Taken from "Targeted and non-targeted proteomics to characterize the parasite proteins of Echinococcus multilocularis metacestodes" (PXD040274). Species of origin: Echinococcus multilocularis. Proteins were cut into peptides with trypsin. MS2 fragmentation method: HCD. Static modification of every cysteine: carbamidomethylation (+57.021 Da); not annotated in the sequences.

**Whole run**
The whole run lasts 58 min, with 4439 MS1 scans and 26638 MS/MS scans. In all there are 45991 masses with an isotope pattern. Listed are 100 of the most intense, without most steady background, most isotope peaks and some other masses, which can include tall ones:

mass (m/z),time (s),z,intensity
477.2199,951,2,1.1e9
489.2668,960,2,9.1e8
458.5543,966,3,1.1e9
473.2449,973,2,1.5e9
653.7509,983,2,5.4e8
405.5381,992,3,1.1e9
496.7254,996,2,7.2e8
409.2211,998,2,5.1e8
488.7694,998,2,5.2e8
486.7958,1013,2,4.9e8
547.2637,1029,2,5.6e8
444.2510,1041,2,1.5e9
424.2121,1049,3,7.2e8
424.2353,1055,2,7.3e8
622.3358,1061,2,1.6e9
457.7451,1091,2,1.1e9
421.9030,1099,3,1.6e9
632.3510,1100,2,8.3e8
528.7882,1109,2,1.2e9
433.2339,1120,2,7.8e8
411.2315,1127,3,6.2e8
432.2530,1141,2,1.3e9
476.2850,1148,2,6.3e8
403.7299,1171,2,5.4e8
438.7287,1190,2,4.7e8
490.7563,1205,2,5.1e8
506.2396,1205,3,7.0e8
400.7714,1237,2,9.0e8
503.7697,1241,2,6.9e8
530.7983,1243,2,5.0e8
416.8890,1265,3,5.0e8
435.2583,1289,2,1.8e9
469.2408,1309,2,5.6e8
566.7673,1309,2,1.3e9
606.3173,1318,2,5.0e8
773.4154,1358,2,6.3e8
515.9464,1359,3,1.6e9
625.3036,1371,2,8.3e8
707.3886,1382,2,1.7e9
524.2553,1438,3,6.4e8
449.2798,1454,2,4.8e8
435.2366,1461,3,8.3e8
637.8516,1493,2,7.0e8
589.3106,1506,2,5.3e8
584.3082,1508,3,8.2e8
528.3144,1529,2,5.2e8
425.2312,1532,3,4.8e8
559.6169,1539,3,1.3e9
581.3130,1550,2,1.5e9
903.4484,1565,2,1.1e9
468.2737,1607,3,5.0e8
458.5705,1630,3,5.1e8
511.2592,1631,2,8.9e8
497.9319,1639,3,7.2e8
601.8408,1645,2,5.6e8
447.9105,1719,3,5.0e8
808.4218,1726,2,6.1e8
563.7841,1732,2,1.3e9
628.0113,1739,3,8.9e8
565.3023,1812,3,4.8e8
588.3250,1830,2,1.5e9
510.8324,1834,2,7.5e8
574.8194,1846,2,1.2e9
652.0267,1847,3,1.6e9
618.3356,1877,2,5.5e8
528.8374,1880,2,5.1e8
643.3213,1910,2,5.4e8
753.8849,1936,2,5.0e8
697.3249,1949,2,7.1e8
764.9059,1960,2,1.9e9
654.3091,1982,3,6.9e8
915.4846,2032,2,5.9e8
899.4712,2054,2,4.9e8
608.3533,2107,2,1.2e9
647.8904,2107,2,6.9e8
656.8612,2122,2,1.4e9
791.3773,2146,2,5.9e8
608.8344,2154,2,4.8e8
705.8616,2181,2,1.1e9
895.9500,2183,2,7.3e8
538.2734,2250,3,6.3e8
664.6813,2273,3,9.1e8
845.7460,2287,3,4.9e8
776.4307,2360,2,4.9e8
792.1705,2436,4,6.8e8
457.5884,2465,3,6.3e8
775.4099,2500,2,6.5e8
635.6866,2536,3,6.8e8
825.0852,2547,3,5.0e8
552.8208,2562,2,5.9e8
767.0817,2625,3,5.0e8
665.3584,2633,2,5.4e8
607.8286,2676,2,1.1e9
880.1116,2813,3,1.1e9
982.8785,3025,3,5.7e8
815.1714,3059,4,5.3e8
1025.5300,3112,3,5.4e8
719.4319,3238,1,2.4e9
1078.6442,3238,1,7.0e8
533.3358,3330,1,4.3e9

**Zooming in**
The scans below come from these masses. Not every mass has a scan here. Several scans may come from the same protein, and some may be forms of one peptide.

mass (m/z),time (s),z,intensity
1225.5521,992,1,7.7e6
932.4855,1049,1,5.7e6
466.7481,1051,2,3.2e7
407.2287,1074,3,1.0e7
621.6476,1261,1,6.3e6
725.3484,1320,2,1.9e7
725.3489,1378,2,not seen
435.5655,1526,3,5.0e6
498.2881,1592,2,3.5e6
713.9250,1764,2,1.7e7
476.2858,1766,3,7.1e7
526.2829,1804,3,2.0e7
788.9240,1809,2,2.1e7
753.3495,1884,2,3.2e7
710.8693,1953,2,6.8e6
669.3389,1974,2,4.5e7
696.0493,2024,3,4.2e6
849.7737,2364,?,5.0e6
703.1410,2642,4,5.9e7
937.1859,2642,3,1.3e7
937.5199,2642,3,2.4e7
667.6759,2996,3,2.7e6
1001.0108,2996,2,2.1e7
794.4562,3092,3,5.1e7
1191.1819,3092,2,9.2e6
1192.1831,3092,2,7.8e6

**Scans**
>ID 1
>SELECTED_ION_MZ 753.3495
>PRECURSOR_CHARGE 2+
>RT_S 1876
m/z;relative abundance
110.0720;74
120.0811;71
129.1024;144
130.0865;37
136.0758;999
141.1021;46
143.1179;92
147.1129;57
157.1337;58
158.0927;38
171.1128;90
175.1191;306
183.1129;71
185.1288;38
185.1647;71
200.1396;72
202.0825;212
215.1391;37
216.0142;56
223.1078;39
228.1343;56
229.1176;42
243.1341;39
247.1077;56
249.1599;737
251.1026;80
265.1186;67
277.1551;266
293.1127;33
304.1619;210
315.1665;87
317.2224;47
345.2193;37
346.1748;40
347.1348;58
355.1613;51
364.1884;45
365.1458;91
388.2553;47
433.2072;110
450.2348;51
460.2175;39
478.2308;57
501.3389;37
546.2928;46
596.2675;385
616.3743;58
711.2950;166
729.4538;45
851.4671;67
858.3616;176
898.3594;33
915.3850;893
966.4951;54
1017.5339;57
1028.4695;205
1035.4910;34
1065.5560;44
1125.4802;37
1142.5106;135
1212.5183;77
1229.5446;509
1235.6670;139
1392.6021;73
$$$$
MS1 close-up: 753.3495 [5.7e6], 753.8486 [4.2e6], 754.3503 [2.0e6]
Explained peaks: 175.1191 [y1], 304.1619 [y2], 433.2072 [y3], 596.2675 [y4], 711.2950 [y5], 858.3616 [y6], 915.3850 [y7], 1028.4695 [y8], 1142.5106 [y9], 1229.5446 [y10], 1392.6021 [y11], 277.1551 [b2], 364.1884 [b3], 478.2308 [b4], 158.0927 [y1-NH3], 898.3594 [y7-NH3], 1125.4802 [y9-NH3], 1212.5183 [y10-NH3], 346.1748 [b3-H2O], 460.2175 [b4-H2O], 249.1599 [a2], 450.2348 [a4], 143.1179 [internal LG-CO], 171.1128 [internal LG], 200.1396 [internal NL-CO], 202.0825 [internal SN], 223.1078 [internal YS-CO], 228.1343 [internal NL], 251.1026 [internal YS], 265.1186 [internal YE-CO], 293.1127 [internal YE], 315.1665 [internal SNL], 347.1348 [internal YSN-H2O], 365.1458 [internal YSN], 120.0811 [imm(F)], 136.0758 [imm(Y)]
Ranking:
1. IYSNLGFDYEER (prob. 0.99)

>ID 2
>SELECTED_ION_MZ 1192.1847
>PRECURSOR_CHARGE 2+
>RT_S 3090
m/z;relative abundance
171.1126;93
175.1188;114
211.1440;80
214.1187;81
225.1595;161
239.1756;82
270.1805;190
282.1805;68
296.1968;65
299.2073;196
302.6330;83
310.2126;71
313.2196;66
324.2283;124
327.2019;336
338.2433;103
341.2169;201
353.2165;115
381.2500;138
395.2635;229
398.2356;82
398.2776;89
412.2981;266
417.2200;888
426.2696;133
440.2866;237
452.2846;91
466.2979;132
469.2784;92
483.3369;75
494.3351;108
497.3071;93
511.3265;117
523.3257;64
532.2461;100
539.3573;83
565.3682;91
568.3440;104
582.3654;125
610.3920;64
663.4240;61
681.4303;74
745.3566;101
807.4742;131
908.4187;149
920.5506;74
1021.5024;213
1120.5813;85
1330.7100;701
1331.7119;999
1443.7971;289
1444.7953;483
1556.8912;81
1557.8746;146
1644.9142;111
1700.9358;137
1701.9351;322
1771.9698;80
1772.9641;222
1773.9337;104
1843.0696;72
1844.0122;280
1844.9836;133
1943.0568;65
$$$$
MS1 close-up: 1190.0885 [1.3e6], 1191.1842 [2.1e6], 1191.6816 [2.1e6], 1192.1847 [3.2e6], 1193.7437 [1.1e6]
Explained peaks: 175.1188 [y1], 417.2200 [y4], 532.2461 [y5], 745.3566 [y7], 908.4187 [y8], 1021.5024 [y9], 1120.5813 [y10], 1330.7100 [y12], 1443.7971 [y13], 1556.8912 [y14], 1700.9358 [y16], 1771.9698 [y17], 171.1126 [b2], 270.1805 [b3], 327.2019 [b4], 440.2866 [b5], 539.3573 [b6], 610.3920 [b7], 681.4303 [b8], 663.4240 [b8-H2O], 807.4742 [b10-H2O], 920.5506 [b11-H2O], 299.2073 [a4], 214.1187 [internal GVG], 310.2126 [internal PLV], 324.2283 [internal ILP], 341.2169 [internal GLVA], 1331.7119 [y12 iso1], 1444.7953 [y13 iso1], 1701.9351 [y16 iso1], 1772.9641 [y17 iso1]
Ranking:
1. LGVGLVAAGSILPLVLYNVDGGQR as its M+2 isotope (prob. 0.99)

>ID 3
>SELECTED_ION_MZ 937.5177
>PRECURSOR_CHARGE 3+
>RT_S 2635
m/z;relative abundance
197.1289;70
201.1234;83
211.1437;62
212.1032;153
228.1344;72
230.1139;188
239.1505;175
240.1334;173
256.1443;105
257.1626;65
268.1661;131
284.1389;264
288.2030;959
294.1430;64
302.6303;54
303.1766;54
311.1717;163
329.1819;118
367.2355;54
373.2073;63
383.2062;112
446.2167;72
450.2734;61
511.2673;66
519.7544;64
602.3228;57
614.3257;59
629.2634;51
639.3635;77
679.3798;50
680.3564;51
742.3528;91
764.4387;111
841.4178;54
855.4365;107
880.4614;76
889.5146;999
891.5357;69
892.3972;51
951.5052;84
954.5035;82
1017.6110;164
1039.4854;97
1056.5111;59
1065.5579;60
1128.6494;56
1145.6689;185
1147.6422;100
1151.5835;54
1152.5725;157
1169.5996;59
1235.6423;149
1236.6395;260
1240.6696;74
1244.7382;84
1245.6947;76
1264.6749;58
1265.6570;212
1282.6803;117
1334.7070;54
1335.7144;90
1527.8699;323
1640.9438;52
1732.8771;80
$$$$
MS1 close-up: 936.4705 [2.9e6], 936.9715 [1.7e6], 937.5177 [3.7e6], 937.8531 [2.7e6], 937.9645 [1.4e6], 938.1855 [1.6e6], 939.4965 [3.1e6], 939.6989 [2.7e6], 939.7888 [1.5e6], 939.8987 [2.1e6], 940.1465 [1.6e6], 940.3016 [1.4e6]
Explained peaks: 288.2030 [y2], 679.3798 [y5], 889.5146 [y7], 1017.6110 [y8], 1145.6689 [y9], 1244.7382 [y10], 1527.8699 [y12], 764.4387 [y12^2+], 1640.9438 [y13], 230.1139 [b2], 329.1819 [b3], 1056.5111 [b10], 1169.5996 [b11], 1282.6803 [b12], 1128.6494 [y9-NH3], 212.1032 [b2-H2O], 311.1717 [b3-H2O], 446.2167 [b9-H2O^2+], 1039.4854 [b10-NH3], 519.7544 [b10-H2O^2+], 1151.5835 [b11-H2O], 1152.5725 [b11-NH3], 1264.6749 [b12-H2O], 1265.6570 [b12-NH3], 201.1234 [internal TV], 211.1437 [internal IP], 228.1344 [internal VQ], 256.1443 [internal PW-CO], 257.1626 [internal QK], 284.1389 [internal PW], 383.2062 [internal PWV], 511.2673 [internal PWVQ], 602.3228 [internal PIIYD], 639.3635 [internal PWVQK]
Ranking:
1. QTVVGEGTHFIIPWVQKPIIYDIR as its M+1 isotope (prob. 0.99)

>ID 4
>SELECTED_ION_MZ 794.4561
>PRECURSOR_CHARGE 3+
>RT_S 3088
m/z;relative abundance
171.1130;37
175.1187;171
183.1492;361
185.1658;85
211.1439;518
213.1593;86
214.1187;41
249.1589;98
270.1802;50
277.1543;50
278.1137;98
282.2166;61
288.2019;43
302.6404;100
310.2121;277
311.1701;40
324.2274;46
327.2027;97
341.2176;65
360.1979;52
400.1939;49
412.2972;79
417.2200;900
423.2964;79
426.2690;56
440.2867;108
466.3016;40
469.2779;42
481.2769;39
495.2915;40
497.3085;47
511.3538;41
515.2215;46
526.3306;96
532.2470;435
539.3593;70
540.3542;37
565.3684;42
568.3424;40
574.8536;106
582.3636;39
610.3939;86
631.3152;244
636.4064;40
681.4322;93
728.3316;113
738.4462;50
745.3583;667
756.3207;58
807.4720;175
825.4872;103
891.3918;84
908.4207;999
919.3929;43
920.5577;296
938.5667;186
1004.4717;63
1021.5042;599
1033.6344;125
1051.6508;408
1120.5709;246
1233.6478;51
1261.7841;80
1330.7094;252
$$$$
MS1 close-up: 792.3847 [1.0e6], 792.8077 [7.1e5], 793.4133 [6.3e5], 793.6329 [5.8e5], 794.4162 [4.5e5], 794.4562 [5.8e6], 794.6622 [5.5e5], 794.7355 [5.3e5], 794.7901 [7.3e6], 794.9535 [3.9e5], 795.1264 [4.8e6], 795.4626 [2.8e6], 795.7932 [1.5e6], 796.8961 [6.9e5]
Explained peaks: 175.1187 [y1], 360.1979 [y3], 417.2200 [y4], 532.2470 [y5], 631.3152 [y6], 745.3583 [y7], 908.4207 [y8], 1021.5042 [y9], 1120.5709 [y10], 1233.6478 [y11], 1330.7094 [y12], 171.1130 [b2], 270.1802 [b3], 327.2027 [b4], 440.2867 [b5], 539.3593 [b6], 610.3939 [b7], 681.4322 [b8], 738.4462 [b9], 825.4872 [b10], 938.5667 [b11], 1051.6508 [b12], 1261.7841 [b14], 400.1939 [y4-NH3], 515.2215 [y5-NH3], 728.3316 [y7-NH3], 891.3918 [y8-NH3], 1004.4717 [y9-NH3], 807.4720 [b10-H2O], 920.5577 [b11-H2O], 1033.6344 [b12-H2O], 183.1492 [internal LP-CO], 185.1658 [internal LV-CO], 211.1439 [internal LP], 213.1593 [internal LV], 214.1187 [internal NV], 249.1589 [internal LY-CO], 277.1543 [internal LY], 278.1137 [internal YN], 310.2121 [internal PLV], 324.2274 [internal ILP], 341.2176 [internal GLVA], 423.2964 [internal LPLV]
Ranking:
1. LGVGLVAAGSILPLVLYNVDGGQR (prob. 0.99)

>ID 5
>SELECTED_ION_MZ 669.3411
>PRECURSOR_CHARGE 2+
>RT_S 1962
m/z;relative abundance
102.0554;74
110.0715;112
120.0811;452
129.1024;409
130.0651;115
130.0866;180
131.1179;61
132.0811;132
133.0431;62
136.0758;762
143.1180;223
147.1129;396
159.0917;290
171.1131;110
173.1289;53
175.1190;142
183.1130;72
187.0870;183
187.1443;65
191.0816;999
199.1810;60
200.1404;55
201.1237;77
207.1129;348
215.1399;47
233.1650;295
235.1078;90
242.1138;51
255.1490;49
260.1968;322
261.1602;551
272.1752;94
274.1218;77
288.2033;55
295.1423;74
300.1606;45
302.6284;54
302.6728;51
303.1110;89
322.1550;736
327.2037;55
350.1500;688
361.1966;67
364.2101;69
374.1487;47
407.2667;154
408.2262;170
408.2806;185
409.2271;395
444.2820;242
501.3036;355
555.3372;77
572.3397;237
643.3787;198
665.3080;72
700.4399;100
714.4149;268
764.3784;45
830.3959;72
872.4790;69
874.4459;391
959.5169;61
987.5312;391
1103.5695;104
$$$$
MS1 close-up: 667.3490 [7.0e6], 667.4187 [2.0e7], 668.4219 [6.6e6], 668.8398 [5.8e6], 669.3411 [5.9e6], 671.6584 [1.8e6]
Explained peaks: 147.1129 [y1], 260.1968 [y2], 444.2820 [y4], 501.3036 [y5], 572.3397 [y6], 643.3787 [y7], 714.4149 [y8], 874.4459 [y9], 987.5312 [y10], 350.1500 [b2], 129.1024 [y1-H2O], 130.0866 [y1-NH3], 322.1550 [a2], 173.1289 [internal SI-CO], 183.1130 [internal SI-H2O], 201.1237 [internal SI], 242.1138 [internal GPS], 274.1218 [internal LC], 303.1110 [internal CAA], 374.1487 [internal CAAA], 133.0431 [imm(C(cam))], 136.0758 [imm(Y)], 159.0917 [imm(W)]
Ranking:
1. YWLCAAAGPSIK as its M+1 isotope (prob. 0.90)

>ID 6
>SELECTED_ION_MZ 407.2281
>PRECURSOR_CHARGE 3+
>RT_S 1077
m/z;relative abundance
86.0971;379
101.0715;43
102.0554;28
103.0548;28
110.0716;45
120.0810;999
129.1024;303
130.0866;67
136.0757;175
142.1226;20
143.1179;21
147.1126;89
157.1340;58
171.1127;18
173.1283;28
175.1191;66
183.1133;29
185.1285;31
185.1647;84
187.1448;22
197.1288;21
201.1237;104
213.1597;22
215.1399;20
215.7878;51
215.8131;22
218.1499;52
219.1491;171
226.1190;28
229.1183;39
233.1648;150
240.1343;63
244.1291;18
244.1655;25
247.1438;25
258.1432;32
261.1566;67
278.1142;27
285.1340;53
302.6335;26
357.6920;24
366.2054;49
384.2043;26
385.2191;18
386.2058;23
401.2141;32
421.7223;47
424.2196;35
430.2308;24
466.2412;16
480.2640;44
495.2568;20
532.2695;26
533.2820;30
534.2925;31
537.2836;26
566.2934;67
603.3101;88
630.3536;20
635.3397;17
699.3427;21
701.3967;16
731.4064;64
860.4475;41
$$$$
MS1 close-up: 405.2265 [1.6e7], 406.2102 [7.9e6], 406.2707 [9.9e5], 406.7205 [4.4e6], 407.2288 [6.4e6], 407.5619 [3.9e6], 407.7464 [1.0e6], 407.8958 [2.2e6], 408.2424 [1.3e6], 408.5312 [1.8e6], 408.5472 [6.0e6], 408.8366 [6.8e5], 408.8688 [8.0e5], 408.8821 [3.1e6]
Explained peaks: 147.1126 [y1], 532.2695 [y4], 603.3101 [y5], 731.4064 [y6], 366.2054 [y6^2+], 860.4475 [y7], 480.2640 [y8^2+], 261.1566 [b2], 537.2836 [b9^2+], 129.1024 [y1-H2O], 130.0866 [y1-NH3], 258.1432 [y2-NH3], 385.2191 [y3-H2O], 386.2058 [y3-NH3], 357.6920 [y6-NH3^2+], 421.7223 [y7-H2O^2+], 233.1648 [a2], 185.1647 [internal LV-CO], 201.1237 [internal VE-CO], 213.1597 [internal LV], 229.1183 [internal VE], 86.0971 [imm(L/I)], 101.0715 [imm(Q)], 102.0554 [imm(E)], 120.0810 [imm(F)]
Ranking:
1. FLVEKAEQQK (prob. 0.99)

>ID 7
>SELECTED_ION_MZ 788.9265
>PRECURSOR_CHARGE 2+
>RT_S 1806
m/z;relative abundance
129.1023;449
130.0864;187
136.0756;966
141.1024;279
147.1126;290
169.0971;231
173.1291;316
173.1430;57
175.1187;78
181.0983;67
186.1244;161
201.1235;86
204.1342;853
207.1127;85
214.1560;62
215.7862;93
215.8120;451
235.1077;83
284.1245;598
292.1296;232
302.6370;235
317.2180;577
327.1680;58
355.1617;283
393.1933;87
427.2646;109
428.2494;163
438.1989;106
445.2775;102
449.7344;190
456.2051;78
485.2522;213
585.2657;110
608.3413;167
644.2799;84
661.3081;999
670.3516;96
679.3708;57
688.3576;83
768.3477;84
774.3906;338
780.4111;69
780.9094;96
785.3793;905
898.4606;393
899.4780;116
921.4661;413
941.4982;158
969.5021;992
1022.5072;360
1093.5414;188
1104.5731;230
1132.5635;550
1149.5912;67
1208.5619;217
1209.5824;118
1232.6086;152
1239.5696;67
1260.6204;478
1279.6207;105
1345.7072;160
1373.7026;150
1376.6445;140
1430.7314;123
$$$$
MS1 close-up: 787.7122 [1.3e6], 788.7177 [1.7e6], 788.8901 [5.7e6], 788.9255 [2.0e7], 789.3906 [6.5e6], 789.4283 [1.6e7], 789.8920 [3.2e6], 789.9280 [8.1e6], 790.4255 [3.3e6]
Explained peaks: 147.1126 [y1], 204.1342 [y2], 317.2180 [y3], 445.2775 [y4], 608.3413 [y5], 679.3708 [y6], 670.3516 [b6], 785.3793 [b7], 393.1933 [b7^2+], 898.4606 [b8], 449.7344 [b8^2+], 969.5021 [b9], 485.2522 [b9^2+], 1132.5635 [b10], 1260.6204 [b11], 1373.7026 [b12], 1430.7314 [b13], 129.1023 [y1-H2O], 130.0864 [y1-NH3], 186.1244 [y2-H2O], 427.2646 [y4-H2O], 428.2494 [y4-NH3], 768.3477 [b7-NH3], 941.4982 [a9], 1104.5731 [a10], 1345.7072 [a12], 780.4111 [precursor-NH3^2+], 207.1127 [internal AY-CO], 235.1077 [internal AY], 292.1296 [internal YQ], 136.0756 [imm(Y)], 780.9094 [precursor-NH3^2+ iso1]
Ranking:
1. RIEAAEDIAYQLGK (prob. 0.90)
Further peaks fit a co-eluting peptide: TVPADATFLPQTCR/2 at m/z 788.89, with 175.1187 [y1], 201.1235 [b2], 661.3081 [y5], 774.3906 [y6], 921.4661 [y7], 1022.5072 [y8], 1093.5414 [y9]

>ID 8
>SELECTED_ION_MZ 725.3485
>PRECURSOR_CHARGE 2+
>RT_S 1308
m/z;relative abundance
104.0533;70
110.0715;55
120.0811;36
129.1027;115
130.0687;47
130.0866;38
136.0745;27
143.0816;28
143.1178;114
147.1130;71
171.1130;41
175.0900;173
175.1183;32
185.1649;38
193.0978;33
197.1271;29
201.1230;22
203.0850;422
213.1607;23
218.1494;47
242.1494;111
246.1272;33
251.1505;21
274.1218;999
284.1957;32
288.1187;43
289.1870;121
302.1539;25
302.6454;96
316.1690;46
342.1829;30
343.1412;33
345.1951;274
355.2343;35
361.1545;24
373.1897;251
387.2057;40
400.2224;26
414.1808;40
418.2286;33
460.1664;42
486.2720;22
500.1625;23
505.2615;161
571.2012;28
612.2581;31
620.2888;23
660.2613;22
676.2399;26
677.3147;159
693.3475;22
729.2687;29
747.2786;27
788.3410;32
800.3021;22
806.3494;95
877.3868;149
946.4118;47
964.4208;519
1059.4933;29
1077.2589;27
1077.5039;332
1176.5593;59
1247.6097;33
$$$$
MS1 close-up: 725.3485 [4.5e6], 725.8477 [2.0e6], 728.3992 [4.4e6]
Explained peaks: 147.1130 [y1], 218.1494 [y2], 289.1870 [y3], 418.2286 [y4], 505.2615 [y5], 620.2888 [y6], 677.3147 [y7], 806.3494 [y8], 877.3868 [y9], 964.4208 [y10], 1077.5039 [y11], 1247.6097 [y13], 203.0850 [b2], 274.1218 [b3], 373.1897 [b4], 486.2720 [b5], 129.1027 [y1-H2O], 130.0866 [y1-NH3], 201.1230 [y2-NH3], 400.2224 [y4-H2O], 788.3410 [y8-H2O], 946.4118 [y10-H2O], 1059.4933 [y11-H2O], 175.0900 [a2], 246.1272 [a3], 345.1951 [a4], 143.0816 [internal AA], 143.1178 [internal AV-CO], 171.1130 [internal AV], 185.1649 [internal VI-CO], 213.1607 [internal VI], 242.1494 [internal AAV], 284.1957 [internal AVI], 288.1187 [internal SAE], 355.2343 [internal AAVI], 104.0533 [imm(M)]
Ranking:
1. MAAVISAEGDSEAAK (prob. 0.99)

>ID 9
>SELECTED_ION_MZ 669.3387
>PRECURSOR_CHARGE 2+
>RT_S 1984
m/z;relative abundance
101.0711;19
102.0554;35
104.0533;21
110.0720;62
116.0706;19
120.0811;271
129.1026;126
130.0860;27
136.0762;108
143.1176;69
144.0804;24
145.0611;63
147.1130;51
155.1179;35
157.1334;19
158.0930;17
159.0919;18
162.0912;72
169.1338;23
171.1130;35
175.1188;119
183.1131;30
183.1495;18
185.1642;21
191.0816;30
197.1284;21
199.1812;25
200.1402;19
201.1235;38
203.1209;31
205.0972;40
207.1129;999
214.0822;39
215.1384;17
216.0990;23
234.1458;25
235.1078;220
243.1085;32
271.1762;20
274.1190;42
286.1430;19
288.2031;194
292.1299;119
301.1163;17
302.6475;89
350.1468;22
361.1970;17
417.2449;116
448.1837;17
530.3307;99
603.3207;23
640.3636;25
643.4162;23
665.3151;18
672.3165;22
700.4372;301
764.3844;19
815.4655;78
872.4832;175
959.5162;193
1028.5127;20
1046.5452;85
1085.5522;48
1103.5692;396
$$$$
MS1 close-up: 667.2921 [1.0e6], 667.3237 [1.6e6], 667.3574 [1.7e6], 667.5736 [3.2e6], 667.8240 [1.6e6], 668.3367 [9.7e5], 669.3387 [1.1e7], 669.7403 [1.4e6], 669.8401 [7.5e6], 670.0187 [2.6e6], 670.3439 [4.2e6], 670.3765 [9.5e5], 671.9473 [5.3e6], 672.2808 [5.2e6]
Explained peaks: 175.1188 [y1], 288.2031 [y2], 417.2449 [y3], 530.3307 [y4], 643.4162 [y5], 700.4372 [y6], 815.4655 [y7], 872.4832 [y8], 959.5162 [y9], 1046.5452 [y10], 1103.5692 [y11], 235.1078 [b2], 292.1299 [b3], 158.0930 [y1-NH3], 271.1762 [y2-NH3], 1085.5522 [y11-H2O], 274.1190 [b3-H2O], 448.1837 [b5-H2O], 207.1129 [a2], 143.1176 [internal GL-CO], 145.0611 [internal GS], 171.1130 [internal GL], 205.0972 [internal FG], 102.0554 [imm(E)], 120.0811 [imm(F)]
Ranking:
1. SFGSSGDGLIELR (prob. 0.99)

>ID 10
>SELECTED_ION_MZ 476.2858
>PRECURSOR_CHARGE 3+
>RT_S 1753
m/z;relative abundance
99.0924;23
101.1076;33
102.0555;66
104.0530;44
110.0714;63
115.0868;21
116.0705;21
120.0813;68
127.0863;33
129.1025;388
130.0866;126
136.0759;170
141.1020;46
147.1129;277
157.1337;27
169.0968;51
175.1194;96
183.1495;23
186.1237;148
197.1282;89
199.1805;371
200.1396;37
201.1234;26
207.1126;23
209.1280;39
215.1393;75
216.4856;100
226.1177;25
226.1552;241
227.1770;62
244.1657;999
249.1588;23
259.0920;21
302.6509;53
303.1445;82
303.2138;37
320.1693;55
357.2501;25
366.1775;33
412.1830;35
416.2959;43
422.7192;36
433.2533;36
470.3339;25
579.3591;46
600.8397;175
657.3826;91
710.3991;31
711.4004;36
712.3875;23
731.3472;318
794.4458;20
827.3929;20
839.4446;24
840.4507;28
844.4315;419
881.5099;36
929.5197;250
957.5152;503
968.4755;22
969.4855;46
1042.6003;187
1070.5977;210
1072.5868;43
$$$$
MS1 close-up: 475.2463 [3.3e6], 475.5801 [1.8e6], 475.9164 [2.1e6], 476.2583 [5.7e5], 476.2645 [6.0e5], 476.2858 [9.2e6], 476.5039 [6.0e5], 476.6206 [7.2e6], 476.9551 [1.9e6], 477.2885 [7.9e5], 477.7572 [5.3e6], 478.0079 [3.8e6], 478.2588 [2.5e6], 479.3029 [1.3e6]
Explained peaks: 147.1129 [y1], 244.1657 [y2], 357.2501 [y3], 470.3339 [y4], 881.5099 [y8], 600.8397 [y10^2+], 657.3826 [y11^2+], 227.1770 [b2], 957.5152 [b8], 1070.5977 [b9], 129.1025 [y1-H2O], 130.0866 [y1-NH3], 226.1552 [y2-H2O], 199.1805 [a2], 929.5197 [a8], 1042.6003 [a9], 226.1177 [internal PQ], 320.1693 [internal YR], 412.1830 [internal PQAD], 433.2533 [internal LYR], 101.1076 [imm(K)], 136.0759 [imm(Y)]
Ranking:
1. ILYRPQADLLPK (prob. 0.99)

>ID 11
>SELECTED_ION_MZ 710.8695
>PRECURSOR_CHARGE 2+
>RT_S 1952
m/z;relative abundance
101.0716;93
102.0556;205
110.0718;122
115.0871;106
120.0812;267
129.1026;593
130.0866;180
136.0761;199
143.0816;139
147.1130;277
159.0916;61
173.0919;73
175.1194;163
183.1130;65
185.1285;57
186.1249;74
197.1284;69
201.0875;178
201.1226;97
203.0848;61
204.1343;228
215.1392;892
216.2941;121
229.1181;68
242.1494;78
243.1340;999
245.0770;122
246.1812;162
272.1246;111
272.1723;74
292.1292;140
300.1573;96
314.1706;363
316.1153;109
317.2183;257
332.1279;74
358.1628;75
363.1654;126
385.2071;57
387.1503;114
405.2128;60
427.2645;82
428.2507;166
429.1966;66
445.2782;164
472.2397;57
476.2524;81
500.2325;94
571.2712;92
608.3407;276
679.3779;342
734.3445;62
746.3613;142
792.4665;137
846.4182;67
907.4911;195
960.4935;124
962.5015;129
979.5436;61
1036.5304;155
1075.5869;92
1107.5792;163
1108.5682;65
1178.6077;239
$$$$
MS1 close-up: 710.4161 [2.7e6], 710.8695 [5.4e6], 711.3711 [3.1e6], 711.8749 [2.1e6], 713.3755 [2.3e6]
Relative to scan 7, this peptide measures about 156.11 Da lighter. The peaks in common include scan 7's y1, y2, y3, y4, y5 and y6.
Explained peaks: 147.1130 [y1], 204.1343 [y2], 317.2183 [y3], 445.2782 [y4], 608.3407 [y5], 679.3779 [y6], 792.4665 [y7], 907.4911 [y8], 1036.5304 [y9], 1107.5792 [y10], 1178.6077 [y11], 243.1340 [b2], 314.1706 [b3], 385.2071 [b4], 129.1026 [y1-H2O], 130.0866 [y1-NH3], 186.1249 [y2-H2O], 427.2645 [y4-H2O], 428.2507 [y4-NH3], 215.1392 [a2], 115.0871 [internal AA-CO], 143.0816 [internal AA], 173.0919 [internal EA-CO], 185.1285 [internal IA], 201.0875 [internal EA], 201.1226 [internal DI-CO], 229.1181 [internal DI], 242.1494 [internal QL], 245.0770 [internal ED], 272.1246 [internal EAA], 292.1292 [internal YQ], 300.1573 [internal DIA], 316.1153 [internal AED], 358.1628 [internal EDI], 363.1654 [internal AYQ], 387.1503 [internal AAED], 405.2128 [internal YQL], 429.1966 [internal AEDI], 476.2524 [internal IAYQ], 101.0716 [imm(Q)], 102.0556 [imm(E)], 136.0761 [imm(Y)]
Ranking:
1. IEAAEDIAYQLGK (prob. 0.99)

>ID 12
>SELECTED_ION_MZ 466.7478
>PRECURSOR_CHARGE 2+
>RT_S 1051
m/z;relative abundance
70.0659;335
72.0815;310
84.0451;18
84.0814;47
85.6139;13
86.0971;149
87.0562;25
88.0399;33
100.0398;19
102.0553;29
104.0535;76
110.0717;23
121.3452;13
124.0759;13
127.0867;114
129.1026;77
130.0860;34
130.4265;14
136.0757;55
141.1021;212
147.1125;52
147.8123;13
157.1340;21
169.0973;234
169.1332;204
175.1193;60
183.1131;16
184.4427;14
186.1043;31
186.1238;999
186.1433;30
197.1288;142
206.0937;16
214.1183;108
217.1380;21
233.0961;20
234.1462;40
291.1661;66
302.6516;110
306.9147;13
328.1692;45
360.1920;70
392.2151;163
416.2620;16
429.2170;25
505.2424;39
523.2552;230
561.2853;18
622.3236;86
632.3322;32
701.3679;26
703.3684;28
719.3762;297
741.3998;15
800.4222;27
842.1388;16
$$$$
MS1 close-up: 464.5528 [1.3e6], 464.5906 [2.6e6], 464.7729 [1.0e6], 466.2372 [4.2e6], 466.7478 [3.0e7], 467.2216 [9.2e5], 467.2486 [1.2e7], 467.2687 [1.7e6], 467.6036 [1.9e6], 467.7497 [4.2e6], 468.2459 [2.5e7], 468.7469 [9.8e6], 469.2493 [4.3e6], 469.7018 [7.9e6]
Explained peaks: 147.1125 [y1], 234.1462 [y2], 291.1661 [y3], 392.2151 [y4], 523.2552 [y5], 622.3236 [y6], 719.3762 [y7], 360.1920 [y7^2+], 214.1183 [b2], 129.1026 [y1-H2O], 130.0860 [y1-NH3], 505.2424 [y5-H2O], 701.3679 [y7-H2O], 87.0562 [a1], 186.1238 [a2], 169.1332 [internal VP-CO], 197.1288 [internal VP], 233.0961 [internal MT], 328.1692 [internal PVM], 429.2170 [internal PVMT], 70.0659 [imm(P)], 72.0815 [imm(V)], 84.0814 [imm(K-NH3)], 104.0535 [imm(M)]
Ranking:
1. NVPVMTGSK (prob. 0.99)

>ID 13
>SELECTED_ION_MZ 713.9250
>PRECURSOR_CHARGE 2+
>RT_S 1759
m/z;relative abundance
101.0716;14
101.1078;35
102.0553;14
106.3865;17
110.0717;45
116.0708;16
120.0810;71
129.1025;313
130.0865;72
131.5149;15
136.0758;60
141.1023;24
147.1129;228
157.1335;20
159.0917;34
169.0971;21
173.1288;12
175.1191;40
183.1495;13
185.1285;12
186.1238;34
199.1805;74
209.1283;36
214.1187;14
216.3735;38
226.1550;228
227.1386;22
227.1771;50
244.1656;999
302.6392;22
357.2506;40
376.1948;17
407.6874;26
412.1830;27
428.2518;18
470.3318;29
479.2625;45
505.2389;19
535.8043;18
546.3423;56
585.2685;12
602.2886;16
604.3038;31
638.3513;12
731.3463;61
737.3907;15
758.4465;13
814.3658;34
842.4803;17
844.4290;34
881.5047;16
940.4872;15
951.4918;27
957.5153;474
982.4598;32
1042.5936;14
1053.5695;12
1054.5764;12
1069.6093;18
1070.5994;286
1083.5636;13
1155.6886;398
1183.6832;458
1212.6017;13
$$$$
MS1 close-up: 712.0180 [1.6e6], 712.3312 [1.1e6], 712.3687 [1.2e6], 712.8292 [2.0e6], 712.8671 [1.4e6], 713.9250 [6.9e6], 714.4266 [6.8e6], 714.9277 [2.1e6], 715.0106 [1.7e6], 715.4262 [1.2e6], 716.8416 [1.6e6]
The same neutral mass as scan 10, in a different charge state and at about the same time. The peaks in common include that scan's b2, b8, b9, y1, y2, y3, y4 and y8.
Explained peaks: 147.1129 [y1], 244.1656 [y2], 357.2506 [y3], 470.3318 [y4], 881.5047 [y8], 227.1771 [b2], 546.3423 [b4], 842.4803 [b7], 957.5153 [b8], 479.2625 [b8^2+], 1070.5994 [b9], 535.8043 [b9^2+], 1183.6832 [b10], 129.1025 [y1-H2O], 130.0865 [y1-NH3], 226.1550 [y2-H2O], 227.1386 [y2-NH3], 940.4872 [b8-NH3], 1053.5695 [b9-NH3], 199.1805 [a2], 1155.6886 [a10], 412.1830 [internal PQAD], 638.3513 [internal PQADLL], 101.0716 [imm(Q)], 101.1078 [imm(K)], 136.0758 [imm(Y)], 1054.5764 [b9-NH3 iso1]
Ranking:
1. ILYRPQADLLPK (prob. 0.99)

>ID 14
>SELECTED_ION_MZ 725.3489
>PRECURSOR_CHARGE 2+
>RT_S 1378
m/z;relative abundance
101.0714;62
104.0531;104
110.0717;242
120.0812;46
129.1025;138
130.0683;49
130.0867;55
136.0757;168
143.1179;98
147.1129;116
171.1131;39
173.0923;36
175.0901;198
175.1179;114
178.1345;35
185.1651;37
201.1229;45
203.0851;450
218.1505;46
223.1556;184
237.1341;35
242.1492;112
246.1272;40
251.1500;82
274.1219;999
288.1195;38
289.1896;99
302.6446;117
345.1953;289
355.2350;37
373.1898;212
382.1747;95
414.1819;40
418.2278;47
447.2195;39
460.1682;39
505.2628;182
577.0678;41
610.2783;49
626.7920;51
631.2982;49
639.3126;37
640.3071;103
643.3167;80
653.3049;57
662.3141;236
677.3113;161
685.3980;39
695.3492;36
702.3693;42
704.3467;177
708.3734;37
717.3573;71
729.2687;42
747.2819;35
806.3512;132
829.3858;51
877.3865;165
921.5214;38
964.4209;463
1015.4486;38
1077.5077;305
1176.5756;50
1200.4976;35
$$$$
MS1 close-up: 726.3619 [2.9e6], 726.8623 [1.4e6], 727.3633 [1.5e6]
The same precursor as scan 8. Recurring here: that scan's y3, y4, y5, y7, y8, y9, y10 and y11.
Explained peaks: 147.1129 [y1], 218.1505 [y2], 289.1896 [y3], 418.2278 [y4], 505.2628 [y5], 677.3113 [y7], 806.3512 [y8], 877.3865 [y9], 964.4209 [y10], 1077.5077 [y11], 1176.5756 [y12], 203.0851 [b2], 274.1219 [b3], 373.1898 [b4], 129.1025 [y1-H2O], 130.0867 [y1-NH3], 201.1229 [y2-NH3], 175.0901 [a2], 246.1272 [a3], 345.1953 [a4], 143.1179 [internal AV-CO], 171.1131 [internal AV], 242.1492 [internal AAV], 288.1195 [internal SAE], 355.2350 [internal AAVI], 104.0531 [imm(M)]
Ranking:
1. MAAVISAEGDSEAAK (prob. 0.99)

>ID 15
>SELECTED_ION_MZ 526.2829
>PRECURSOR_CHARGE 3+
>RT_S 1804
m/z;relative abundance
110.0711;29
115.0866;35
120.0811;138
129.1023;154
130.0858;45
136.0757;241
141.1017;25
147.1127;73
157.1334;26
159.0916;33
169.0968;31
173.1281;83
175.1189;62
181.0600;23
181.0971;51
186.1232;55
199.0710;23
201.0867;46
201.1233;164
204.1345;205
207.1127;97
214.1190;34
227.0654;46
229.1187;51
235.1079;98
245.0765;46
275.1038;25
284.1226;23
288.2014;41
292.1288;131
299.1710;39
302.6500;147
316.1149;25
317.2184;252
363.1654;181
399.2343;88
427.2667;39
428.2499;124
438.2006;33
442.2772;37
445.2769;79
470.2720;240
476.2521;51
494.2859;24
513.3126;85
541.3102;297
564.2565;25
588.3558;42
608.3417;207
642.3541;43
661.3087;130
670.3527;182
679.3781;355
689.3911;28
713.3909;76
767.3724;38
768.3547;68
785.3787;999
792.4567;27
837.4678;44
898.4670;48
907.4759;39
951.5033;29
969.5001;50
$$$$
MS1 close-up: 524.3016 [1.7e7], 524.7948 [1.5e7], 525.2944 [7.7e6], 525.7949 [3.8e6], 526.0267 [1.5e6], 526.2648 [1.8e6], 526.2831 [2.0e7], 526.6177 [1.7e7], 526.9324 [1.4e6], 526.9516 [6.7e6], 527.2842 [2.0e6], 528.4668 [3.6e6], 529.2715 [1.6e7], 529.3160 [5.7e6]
The same neutral mass as scan 7, at another charge and at about the same time. Shared peaks include scan 7's b8, b9, y1, y2, y3, y4, y5 and y6.
Explained peaks: 147.1127 [y1], 204.1345 [y2], 317.2184 [y3], 445.2769 [y4], 608.3417 [y5], 679.3781 [y6], 792.4567 [y7], 399.2343 [b3], 470.2720 [b4], 541.3102 [b5], 670.3527 [b6], 785.3787 [b7], 898.4670 [b8], 969.5001 [b9], 129.1023 [y1-H2O], 130.0858 [y1-NH3], 186.1232 [y2-H2O], 427.2667 [y4-H2O], 428.2499 [y4-NH3], 767.3724 [b7-H2O], 768.3547 [b7-NH3], 476.2521 [b9-H2O^2+], 442.2772 [a4], 513.3126 [a5], 642.3541 [a6], 201.0867 [internal EA], 201.1233 [internal DI-CO], 207.1127 [internal AY-CO], 227.0654 [internal ED-H2O], 229.1187 [internal DI], 235.1079 [internal AY], 245.0765 [internal ED], 292.1288 [internal YQ], 299.1710 [internal QLG], 316.1149 [internal AED], 363.1654 [internal AYQ], 136.0757 [imm(Y)]
Ranking:
1. RIEAAEDIAYQLGK (prob. 0.99)

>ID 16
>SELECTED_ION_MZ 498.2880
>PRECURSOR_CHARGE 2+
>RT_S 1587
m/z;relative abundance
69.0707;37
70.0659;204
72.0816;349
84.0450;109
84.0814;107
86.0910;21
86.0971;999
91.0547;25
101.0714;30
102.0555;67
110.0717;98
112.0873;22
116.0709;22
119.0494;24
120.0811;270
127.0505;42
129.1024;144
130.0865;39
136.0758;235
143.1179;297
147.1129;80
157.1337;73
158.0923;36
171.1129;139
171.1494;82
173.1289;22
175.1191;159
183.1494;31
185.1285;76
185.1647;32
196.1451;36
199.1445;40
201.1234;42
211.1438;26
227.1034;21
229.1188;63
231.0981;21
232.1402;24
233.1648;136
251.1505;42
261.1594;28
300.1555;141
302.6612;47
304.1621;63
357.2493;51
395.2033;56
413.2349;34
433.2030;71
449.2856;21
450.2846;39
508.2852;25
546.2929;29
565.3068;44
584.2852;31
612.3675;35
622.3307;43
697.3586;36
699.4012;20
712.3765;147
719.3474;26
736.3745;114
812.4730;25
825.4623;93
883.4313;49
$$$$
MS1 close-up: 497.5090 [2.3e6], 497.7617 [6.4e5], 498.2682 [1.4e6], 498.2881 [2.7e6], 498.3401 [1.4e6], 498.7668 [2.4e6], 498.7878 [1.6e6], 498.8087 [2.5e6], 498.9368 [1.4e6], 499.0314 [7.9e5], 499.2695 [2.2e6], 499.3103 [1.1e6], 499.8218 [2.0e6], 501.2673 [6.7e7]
Explained peaks: 147.1129 [y1], 450.2846 [y3], 565.3068 [y4], 712.3765 [y5], 825.4623 [y6], 413.2349 [y6^2+], 171.1129 [b2], 546.2929 [b5], 129.1024 [y1-H2O], 130.0865 [y1-NH3], 143.1179 [a2], 72.0816 [imm(V)], 84.0814 [imm(K-NH3)], 86.0971 [imm(L/I)], 112.0873 [imm(R-NH3)], 120.0811 [imm(F)]
Ranking:
1. AVIFDRFK (prob. 0.99)
Further peaks fit a co-eluting peptide: IFNNLYGR/2 at m/z 498.77, with 175.1191 [y1], 232.1402 [y2], 261.1594 [b2], 395.2033 [y3], 508.2852 [y4], 622.3307 [y5], 736.3745 [y6]

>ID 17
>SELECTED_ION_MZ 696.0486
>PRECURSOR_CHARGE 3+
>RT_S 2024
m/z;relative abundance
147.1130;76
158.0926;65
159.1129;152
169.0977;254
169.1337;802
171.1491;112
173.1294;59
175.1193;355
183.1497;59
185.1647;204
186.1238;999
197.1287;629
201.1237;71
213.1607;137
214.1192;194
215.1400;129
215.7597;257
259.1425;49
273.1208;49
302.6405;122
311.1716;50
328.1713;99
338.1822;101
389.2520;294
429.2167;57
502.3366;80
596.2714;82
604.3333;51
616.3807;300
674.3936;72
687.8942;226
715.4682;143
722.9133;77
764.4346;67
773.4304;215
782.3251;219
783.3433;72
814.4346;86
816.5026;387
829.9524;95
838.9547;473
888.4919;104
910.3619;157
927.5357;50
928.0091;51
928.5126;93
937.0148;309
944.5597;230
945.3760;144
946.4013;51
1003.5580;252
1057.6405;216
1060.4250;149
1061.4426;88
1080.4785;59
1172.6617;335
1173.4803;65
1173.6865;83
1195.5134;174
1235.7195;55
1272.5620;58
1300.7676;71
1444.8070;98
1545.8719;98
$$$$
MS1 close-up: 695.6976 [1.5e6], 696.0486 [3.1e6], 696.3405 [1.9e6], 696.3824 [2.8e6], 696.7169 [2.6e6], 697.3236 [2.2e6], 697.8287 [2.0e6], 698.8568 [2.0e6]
Relative to scan 12, this peptide measures about 1153.64 Da heavier. Shared peaks include that scan's b2. Shifted by that mass, divided by the ion's charge: that scan's y1 to 1300.7676 (y11 here), y3 to 1444.8070 (y13 here), y4 to 1545.8719 (y14 here), y7^2+ to 937.0148 (y17^2+ here).
Explained peaks: 175.1193 [y1], 389.2520 [y3], 502.3366 [y4], 616.3807 [y5], 816.5026 [y7], 944.5597 [y8], 1057.6405 [y9], 1172.6617 [y10], 1300.7676 [y11], 1444.8070 [y13], 722.9133 [y13^2+], 1545.8719 [y14], 773.4304 [y14^2+], 838.9547 [y15^2+], 888.4919 [y16^2+], 937.0148 [y17^2+], 214.1192 [b2], 311.1716 [b3], 158.0926 [y1-NH3], 927.5357 [y8-NH3], 764.4346 [y14-H2O^2+], 829.9524 [y15-H2O^2+], 928.0091 [y17-H2O^2+], 928.5126 [y17-NH3^2+], 186.1238 [a2], 169.1337 [internal VP-CO], 173.1294 [internal TV-CO], 197.1287 [internal VP], 201.1237 [internal TV], 215.1400 [internal IT], 328.1713 [internal PVM], 429.2167 [internal PVMT]
Ranking:
1. NVPVMTGSKDLQTVNITLR (prob. 0.99)

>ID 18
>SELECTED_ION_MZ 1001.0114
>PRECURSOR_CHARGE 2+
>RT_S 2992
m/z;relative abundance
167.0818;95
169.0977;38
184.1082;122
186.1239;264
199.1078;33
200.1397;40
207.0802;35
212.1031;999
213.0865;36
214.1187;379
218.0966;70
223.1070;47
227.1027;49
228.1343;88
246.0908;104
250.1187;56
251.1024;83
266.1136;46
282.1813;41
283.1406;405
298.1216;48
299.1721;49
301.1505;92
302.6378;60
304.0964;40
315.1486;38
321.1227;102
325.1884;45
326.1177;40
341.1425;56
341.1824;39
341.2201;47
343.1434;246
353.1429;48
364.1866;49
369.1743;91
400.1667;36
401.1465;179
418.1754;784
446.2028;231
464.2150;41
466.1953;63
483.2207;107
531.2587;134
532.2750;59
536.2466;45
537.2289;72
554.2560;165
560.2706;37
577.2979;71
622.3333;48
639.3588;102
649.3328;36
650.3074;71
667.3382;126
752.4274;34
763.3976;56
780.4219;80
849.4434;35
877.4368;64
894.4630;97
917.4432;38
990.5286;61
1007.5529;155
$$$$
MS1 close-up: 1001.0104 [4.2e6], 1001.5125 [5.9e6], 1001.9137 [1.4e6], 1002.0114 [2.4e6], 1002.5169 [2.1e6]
Explained peaks: 207.0802 [y2], 321.1227 [y3], 418.1754 [y4], 531.2587 [y5], 214.1187 [b2], 301.1505 [b3], 464.2150 [b4], 577.2979 [b5], 304.0964 [y3-NH3], 400.1667 [y4-H2O], 401.1465 [y4-NH3], 283.1406 [b3-H2O], 446.2028 [b4-H2O], 560.2706 [b5-NH3], 186.1239 [a2], 299.1721 [internal NAL], 325.1884 [internal NLP], 341.2201 [internal LLN], 343.1434 [internal PNM], 364.1866 [internal SYL], 369.1743 [internal PDGV], 483.2207 [internal PDGVN], 554.2560 [internal PDGVNA]
Ranking:
1. NVSYLPDGVNALLNLPNMG (prob. 0.90)

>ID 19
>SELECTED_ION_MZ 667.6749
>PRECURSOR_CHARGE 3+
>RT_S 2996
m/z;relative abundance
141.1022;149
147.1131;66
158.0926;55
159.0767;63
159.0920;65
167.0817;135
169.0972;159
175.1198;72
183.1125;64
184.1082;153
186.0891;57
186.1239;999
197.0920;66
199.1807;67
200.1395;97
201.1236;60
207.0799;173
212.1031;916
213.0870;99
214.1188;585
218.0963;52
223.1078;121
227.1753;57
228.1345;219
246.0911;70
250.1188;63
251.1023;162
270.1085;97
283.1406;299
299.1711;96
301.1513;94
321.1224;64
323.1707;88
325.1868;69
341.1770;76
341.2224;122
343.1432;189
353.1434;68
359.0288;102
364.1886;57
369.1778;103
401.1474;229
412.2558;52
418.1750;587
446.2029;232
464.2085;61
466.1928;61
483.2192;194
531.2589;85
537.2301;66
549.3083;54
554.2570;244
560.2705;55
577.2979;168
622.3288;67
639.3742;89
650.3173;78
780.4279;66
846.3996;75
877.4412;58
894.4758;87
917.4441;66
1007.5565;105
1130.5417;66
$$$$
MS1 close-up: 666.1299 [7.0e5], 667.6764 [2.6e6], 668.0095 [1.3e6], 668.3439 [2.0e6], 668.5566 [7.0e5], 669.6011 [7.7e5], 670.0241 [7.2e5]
The same neutral mass as scan 18, in a different charge state and at about the same time. Recurring here: scan 18's b2, b3, b4, b5, y2, y3, y4 and y5.
Explained peaks: 207.0799 [y2], 321.1224 [y3], 418.1750 [y4], 531.2589 [y5], 214.1188 [b2], 301.1513 [b3], 464.2085 [b4], 577.2979 [b5], 846.3996 [b8], 1130.5417 [b11], 401.1474 [y4-NH3], 197.0920 [b2-NH3], 283.1406 [b3-H2O], 446.2029 [b4-H2O], 560.2705 [b5-NH3], 186.1239 [a2], 158.0926 [internal NA-CO], 184.1082 [internal PN-CO], 186.0891 [internal NA], 199.1807 [internal LL-CO], 200.1395 [internal LN-CO], 212.1031 [internal PN], 213.0870 [internal PD], 218.0963 [internal NM-CO], 223.1078 [internal SY-CO], 227.1753 [internal LL], 228.1345 [internal LN], 246.0911 [internal NM], 251.1023 [internal SY], 270.1085 [internal PDG], 299.1711 [internal NAL], 325.1868 [internal NLP], 343.1432 [internal PNM], 364.1886 [internal SYL], 369.1778 [internal PDGV], 412.2558 [internal NALL], 483.2192 [internal PDGVN], 554.2570 [internal PDGVNA]
Ranking:
1. NVSYLPDGVNALLNLPNMG (prob. 0.99)

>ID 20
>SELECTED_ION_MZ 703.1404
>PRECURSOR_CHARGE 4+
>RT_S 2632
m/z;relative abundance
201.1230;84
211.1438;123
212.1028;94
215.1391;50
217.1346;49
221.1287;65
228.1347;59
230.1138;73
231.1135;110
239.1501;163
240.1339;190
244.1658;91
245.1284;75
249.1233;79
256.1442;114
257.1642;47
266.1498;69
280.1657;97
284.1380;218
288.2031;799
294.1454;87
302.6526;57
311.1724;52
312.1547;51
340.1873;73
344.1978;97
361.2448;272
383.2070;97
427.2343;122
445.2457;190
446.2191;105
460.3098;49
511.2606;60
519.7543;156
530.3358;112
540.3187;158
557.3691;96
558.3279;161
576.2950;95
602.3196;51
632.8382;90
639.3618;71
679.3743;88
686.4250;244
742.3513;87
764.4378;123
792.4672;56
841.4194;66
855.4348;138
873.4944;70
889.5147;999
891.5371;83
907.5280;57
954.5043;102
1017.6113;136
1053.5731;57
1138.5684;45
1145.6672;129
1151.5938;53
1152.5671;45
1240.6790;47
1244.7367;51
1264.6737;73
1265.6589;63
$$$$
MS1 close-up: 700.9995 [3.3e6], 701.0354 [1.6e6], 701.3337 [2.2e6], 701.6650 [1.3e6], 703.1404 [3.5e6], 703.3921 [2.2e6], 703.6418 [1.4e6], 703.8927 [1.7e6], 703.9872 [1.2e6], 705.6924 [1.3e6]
Explained peaks: 288.2031 [y2], 679.3743 [y5], 792.4672 [y6], 889.5147 [y7], 1017.6113 [y8], 1145.6672 [y9], 1244.7367 [y10], 764.4378 [y12^2+], 230.1138 [b2], 212.1028 [b2-H2O], 311.1724 [b3-H2O], 312.1547 [b3-NH3], 446.2191 [b9-H2O^2+], 519.7543 [b10-H2O^2+], 1151.5938 [b11-H2O], 1152.5671 [b11-NH3], 576.2950 [b11-H2O^2+], 1264.6737 [b12-H2O], 1265.6589 [b12-NH3], 632.8382 [b12-H2O^2+], 201.1230 [internal TV], 211.1438 [internal IP], 228.1347 [internal VQ], 256.1442 [internal PW-CO], 284.1380 [internal PW], 383.2070 [internal PWV], 602.3196 [internal PIIYD], 639.3618 [internal PWVQK]
Ranking:
1. QTVVGEGTHFIIPWVQKPIIYDIR (prob. 0.90)

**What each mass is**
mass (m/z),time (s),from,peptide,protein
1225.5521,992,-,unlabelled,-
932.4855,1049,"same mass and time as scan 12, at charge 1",NVPVMTGSK,Prohibitin (A0A068Y4X6)
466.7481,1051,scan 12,NVPVMTGSK,Prohibitin (A0A068Y4X6)
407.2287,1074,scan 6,FLVEKAEQQK,Prohibitin (A0A068Y4X6)
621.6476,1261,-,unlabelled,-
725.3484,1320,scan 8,MAAVISAEGDSEAAK,Prohibitin (A0A068Y4X6)
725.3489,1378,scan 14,MAAVISAEGDSEAAK,Prohibitin (A0A068Y4X6)
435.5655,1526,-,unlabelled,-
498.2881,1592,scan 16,AVIFDRFK,Prohibitin (A0A068Y4X6)
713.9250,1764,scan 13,ILYRPQADLLPK,Prohibitin (A0A068Y4X6)
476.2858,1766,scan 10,ILYRPQADLLPK,Prohibitin (A0A068Y4X6)
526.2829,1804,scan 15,RIEAAEDIAYQLGK,Prohibitin (A0A068Y4X6)
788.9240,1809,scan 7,RIEAAEDIAYQLGK,Prohibitin (A0A068Y4X6)
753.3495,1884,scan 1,IYSNLGFDYEER,Prohibitin (A0A068Y4X6)
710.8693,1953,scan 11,IEAAEDIAYQLGK,Prohibitin (A0A068Y4X6)
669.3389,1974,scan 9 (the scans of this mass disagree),SFGSSGDGLIELR,Prohibitin (A0A068Y4X6)
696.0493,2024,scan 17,NVPVMTGSKDLQTVNITLR,Prohibitin (A0A068Y4X6)
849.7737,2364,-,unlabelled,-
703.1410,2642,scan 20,QTVVGEGTHFIIPWVQKPIIYDIR,Prohibitin (A0A068Y4X6)
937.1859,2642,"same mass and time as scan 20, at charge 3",QTVVGEGTHFIIPWVQKPIIYDIR,Prohibitin (A0A068Y4X6)
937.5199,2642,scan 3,QTVVGEGTHFIIPWVQKPIIYDIR as its M+1 isotope,Prohibitin (A0A068Y4X6)
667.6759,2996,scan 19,NVSYLPDGVNALLNLPNMG,Prohibitin (A0A068Y4X6)
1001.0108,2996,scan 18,NVSYLPDGVNALLNLPNMG,Prohibitin (A0A068Y4X6)
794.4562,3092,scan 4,LGVGLVAAGSILPLVLYNVDGGQR,Prohibitin (A0A068Y4X6)
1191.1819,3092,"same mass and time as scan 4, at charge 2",LGVGLVAAGSILPLVLYNVDGGQR,Prohibitin (A0A068Y4X6)
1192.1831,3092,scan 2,LGVGLVAAGSILPLVLYNVDGGQR as its M+2 isotope,Prohibitin (A0A068Y4X6)

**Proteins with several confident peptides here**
- Scans 1, 2, 3, 4, 6, 7, 8, 9, 10, 11, 12, 13, 14, 15, 16, 17, 18, 19 and 20: 13 peptides of Prohibitin (EmuJ_000738700, A0A068Y4X6). These scans cover residues 15-46, 50-73, 78-120, 201-225, 230-256 and 259-277 of its 277 residues.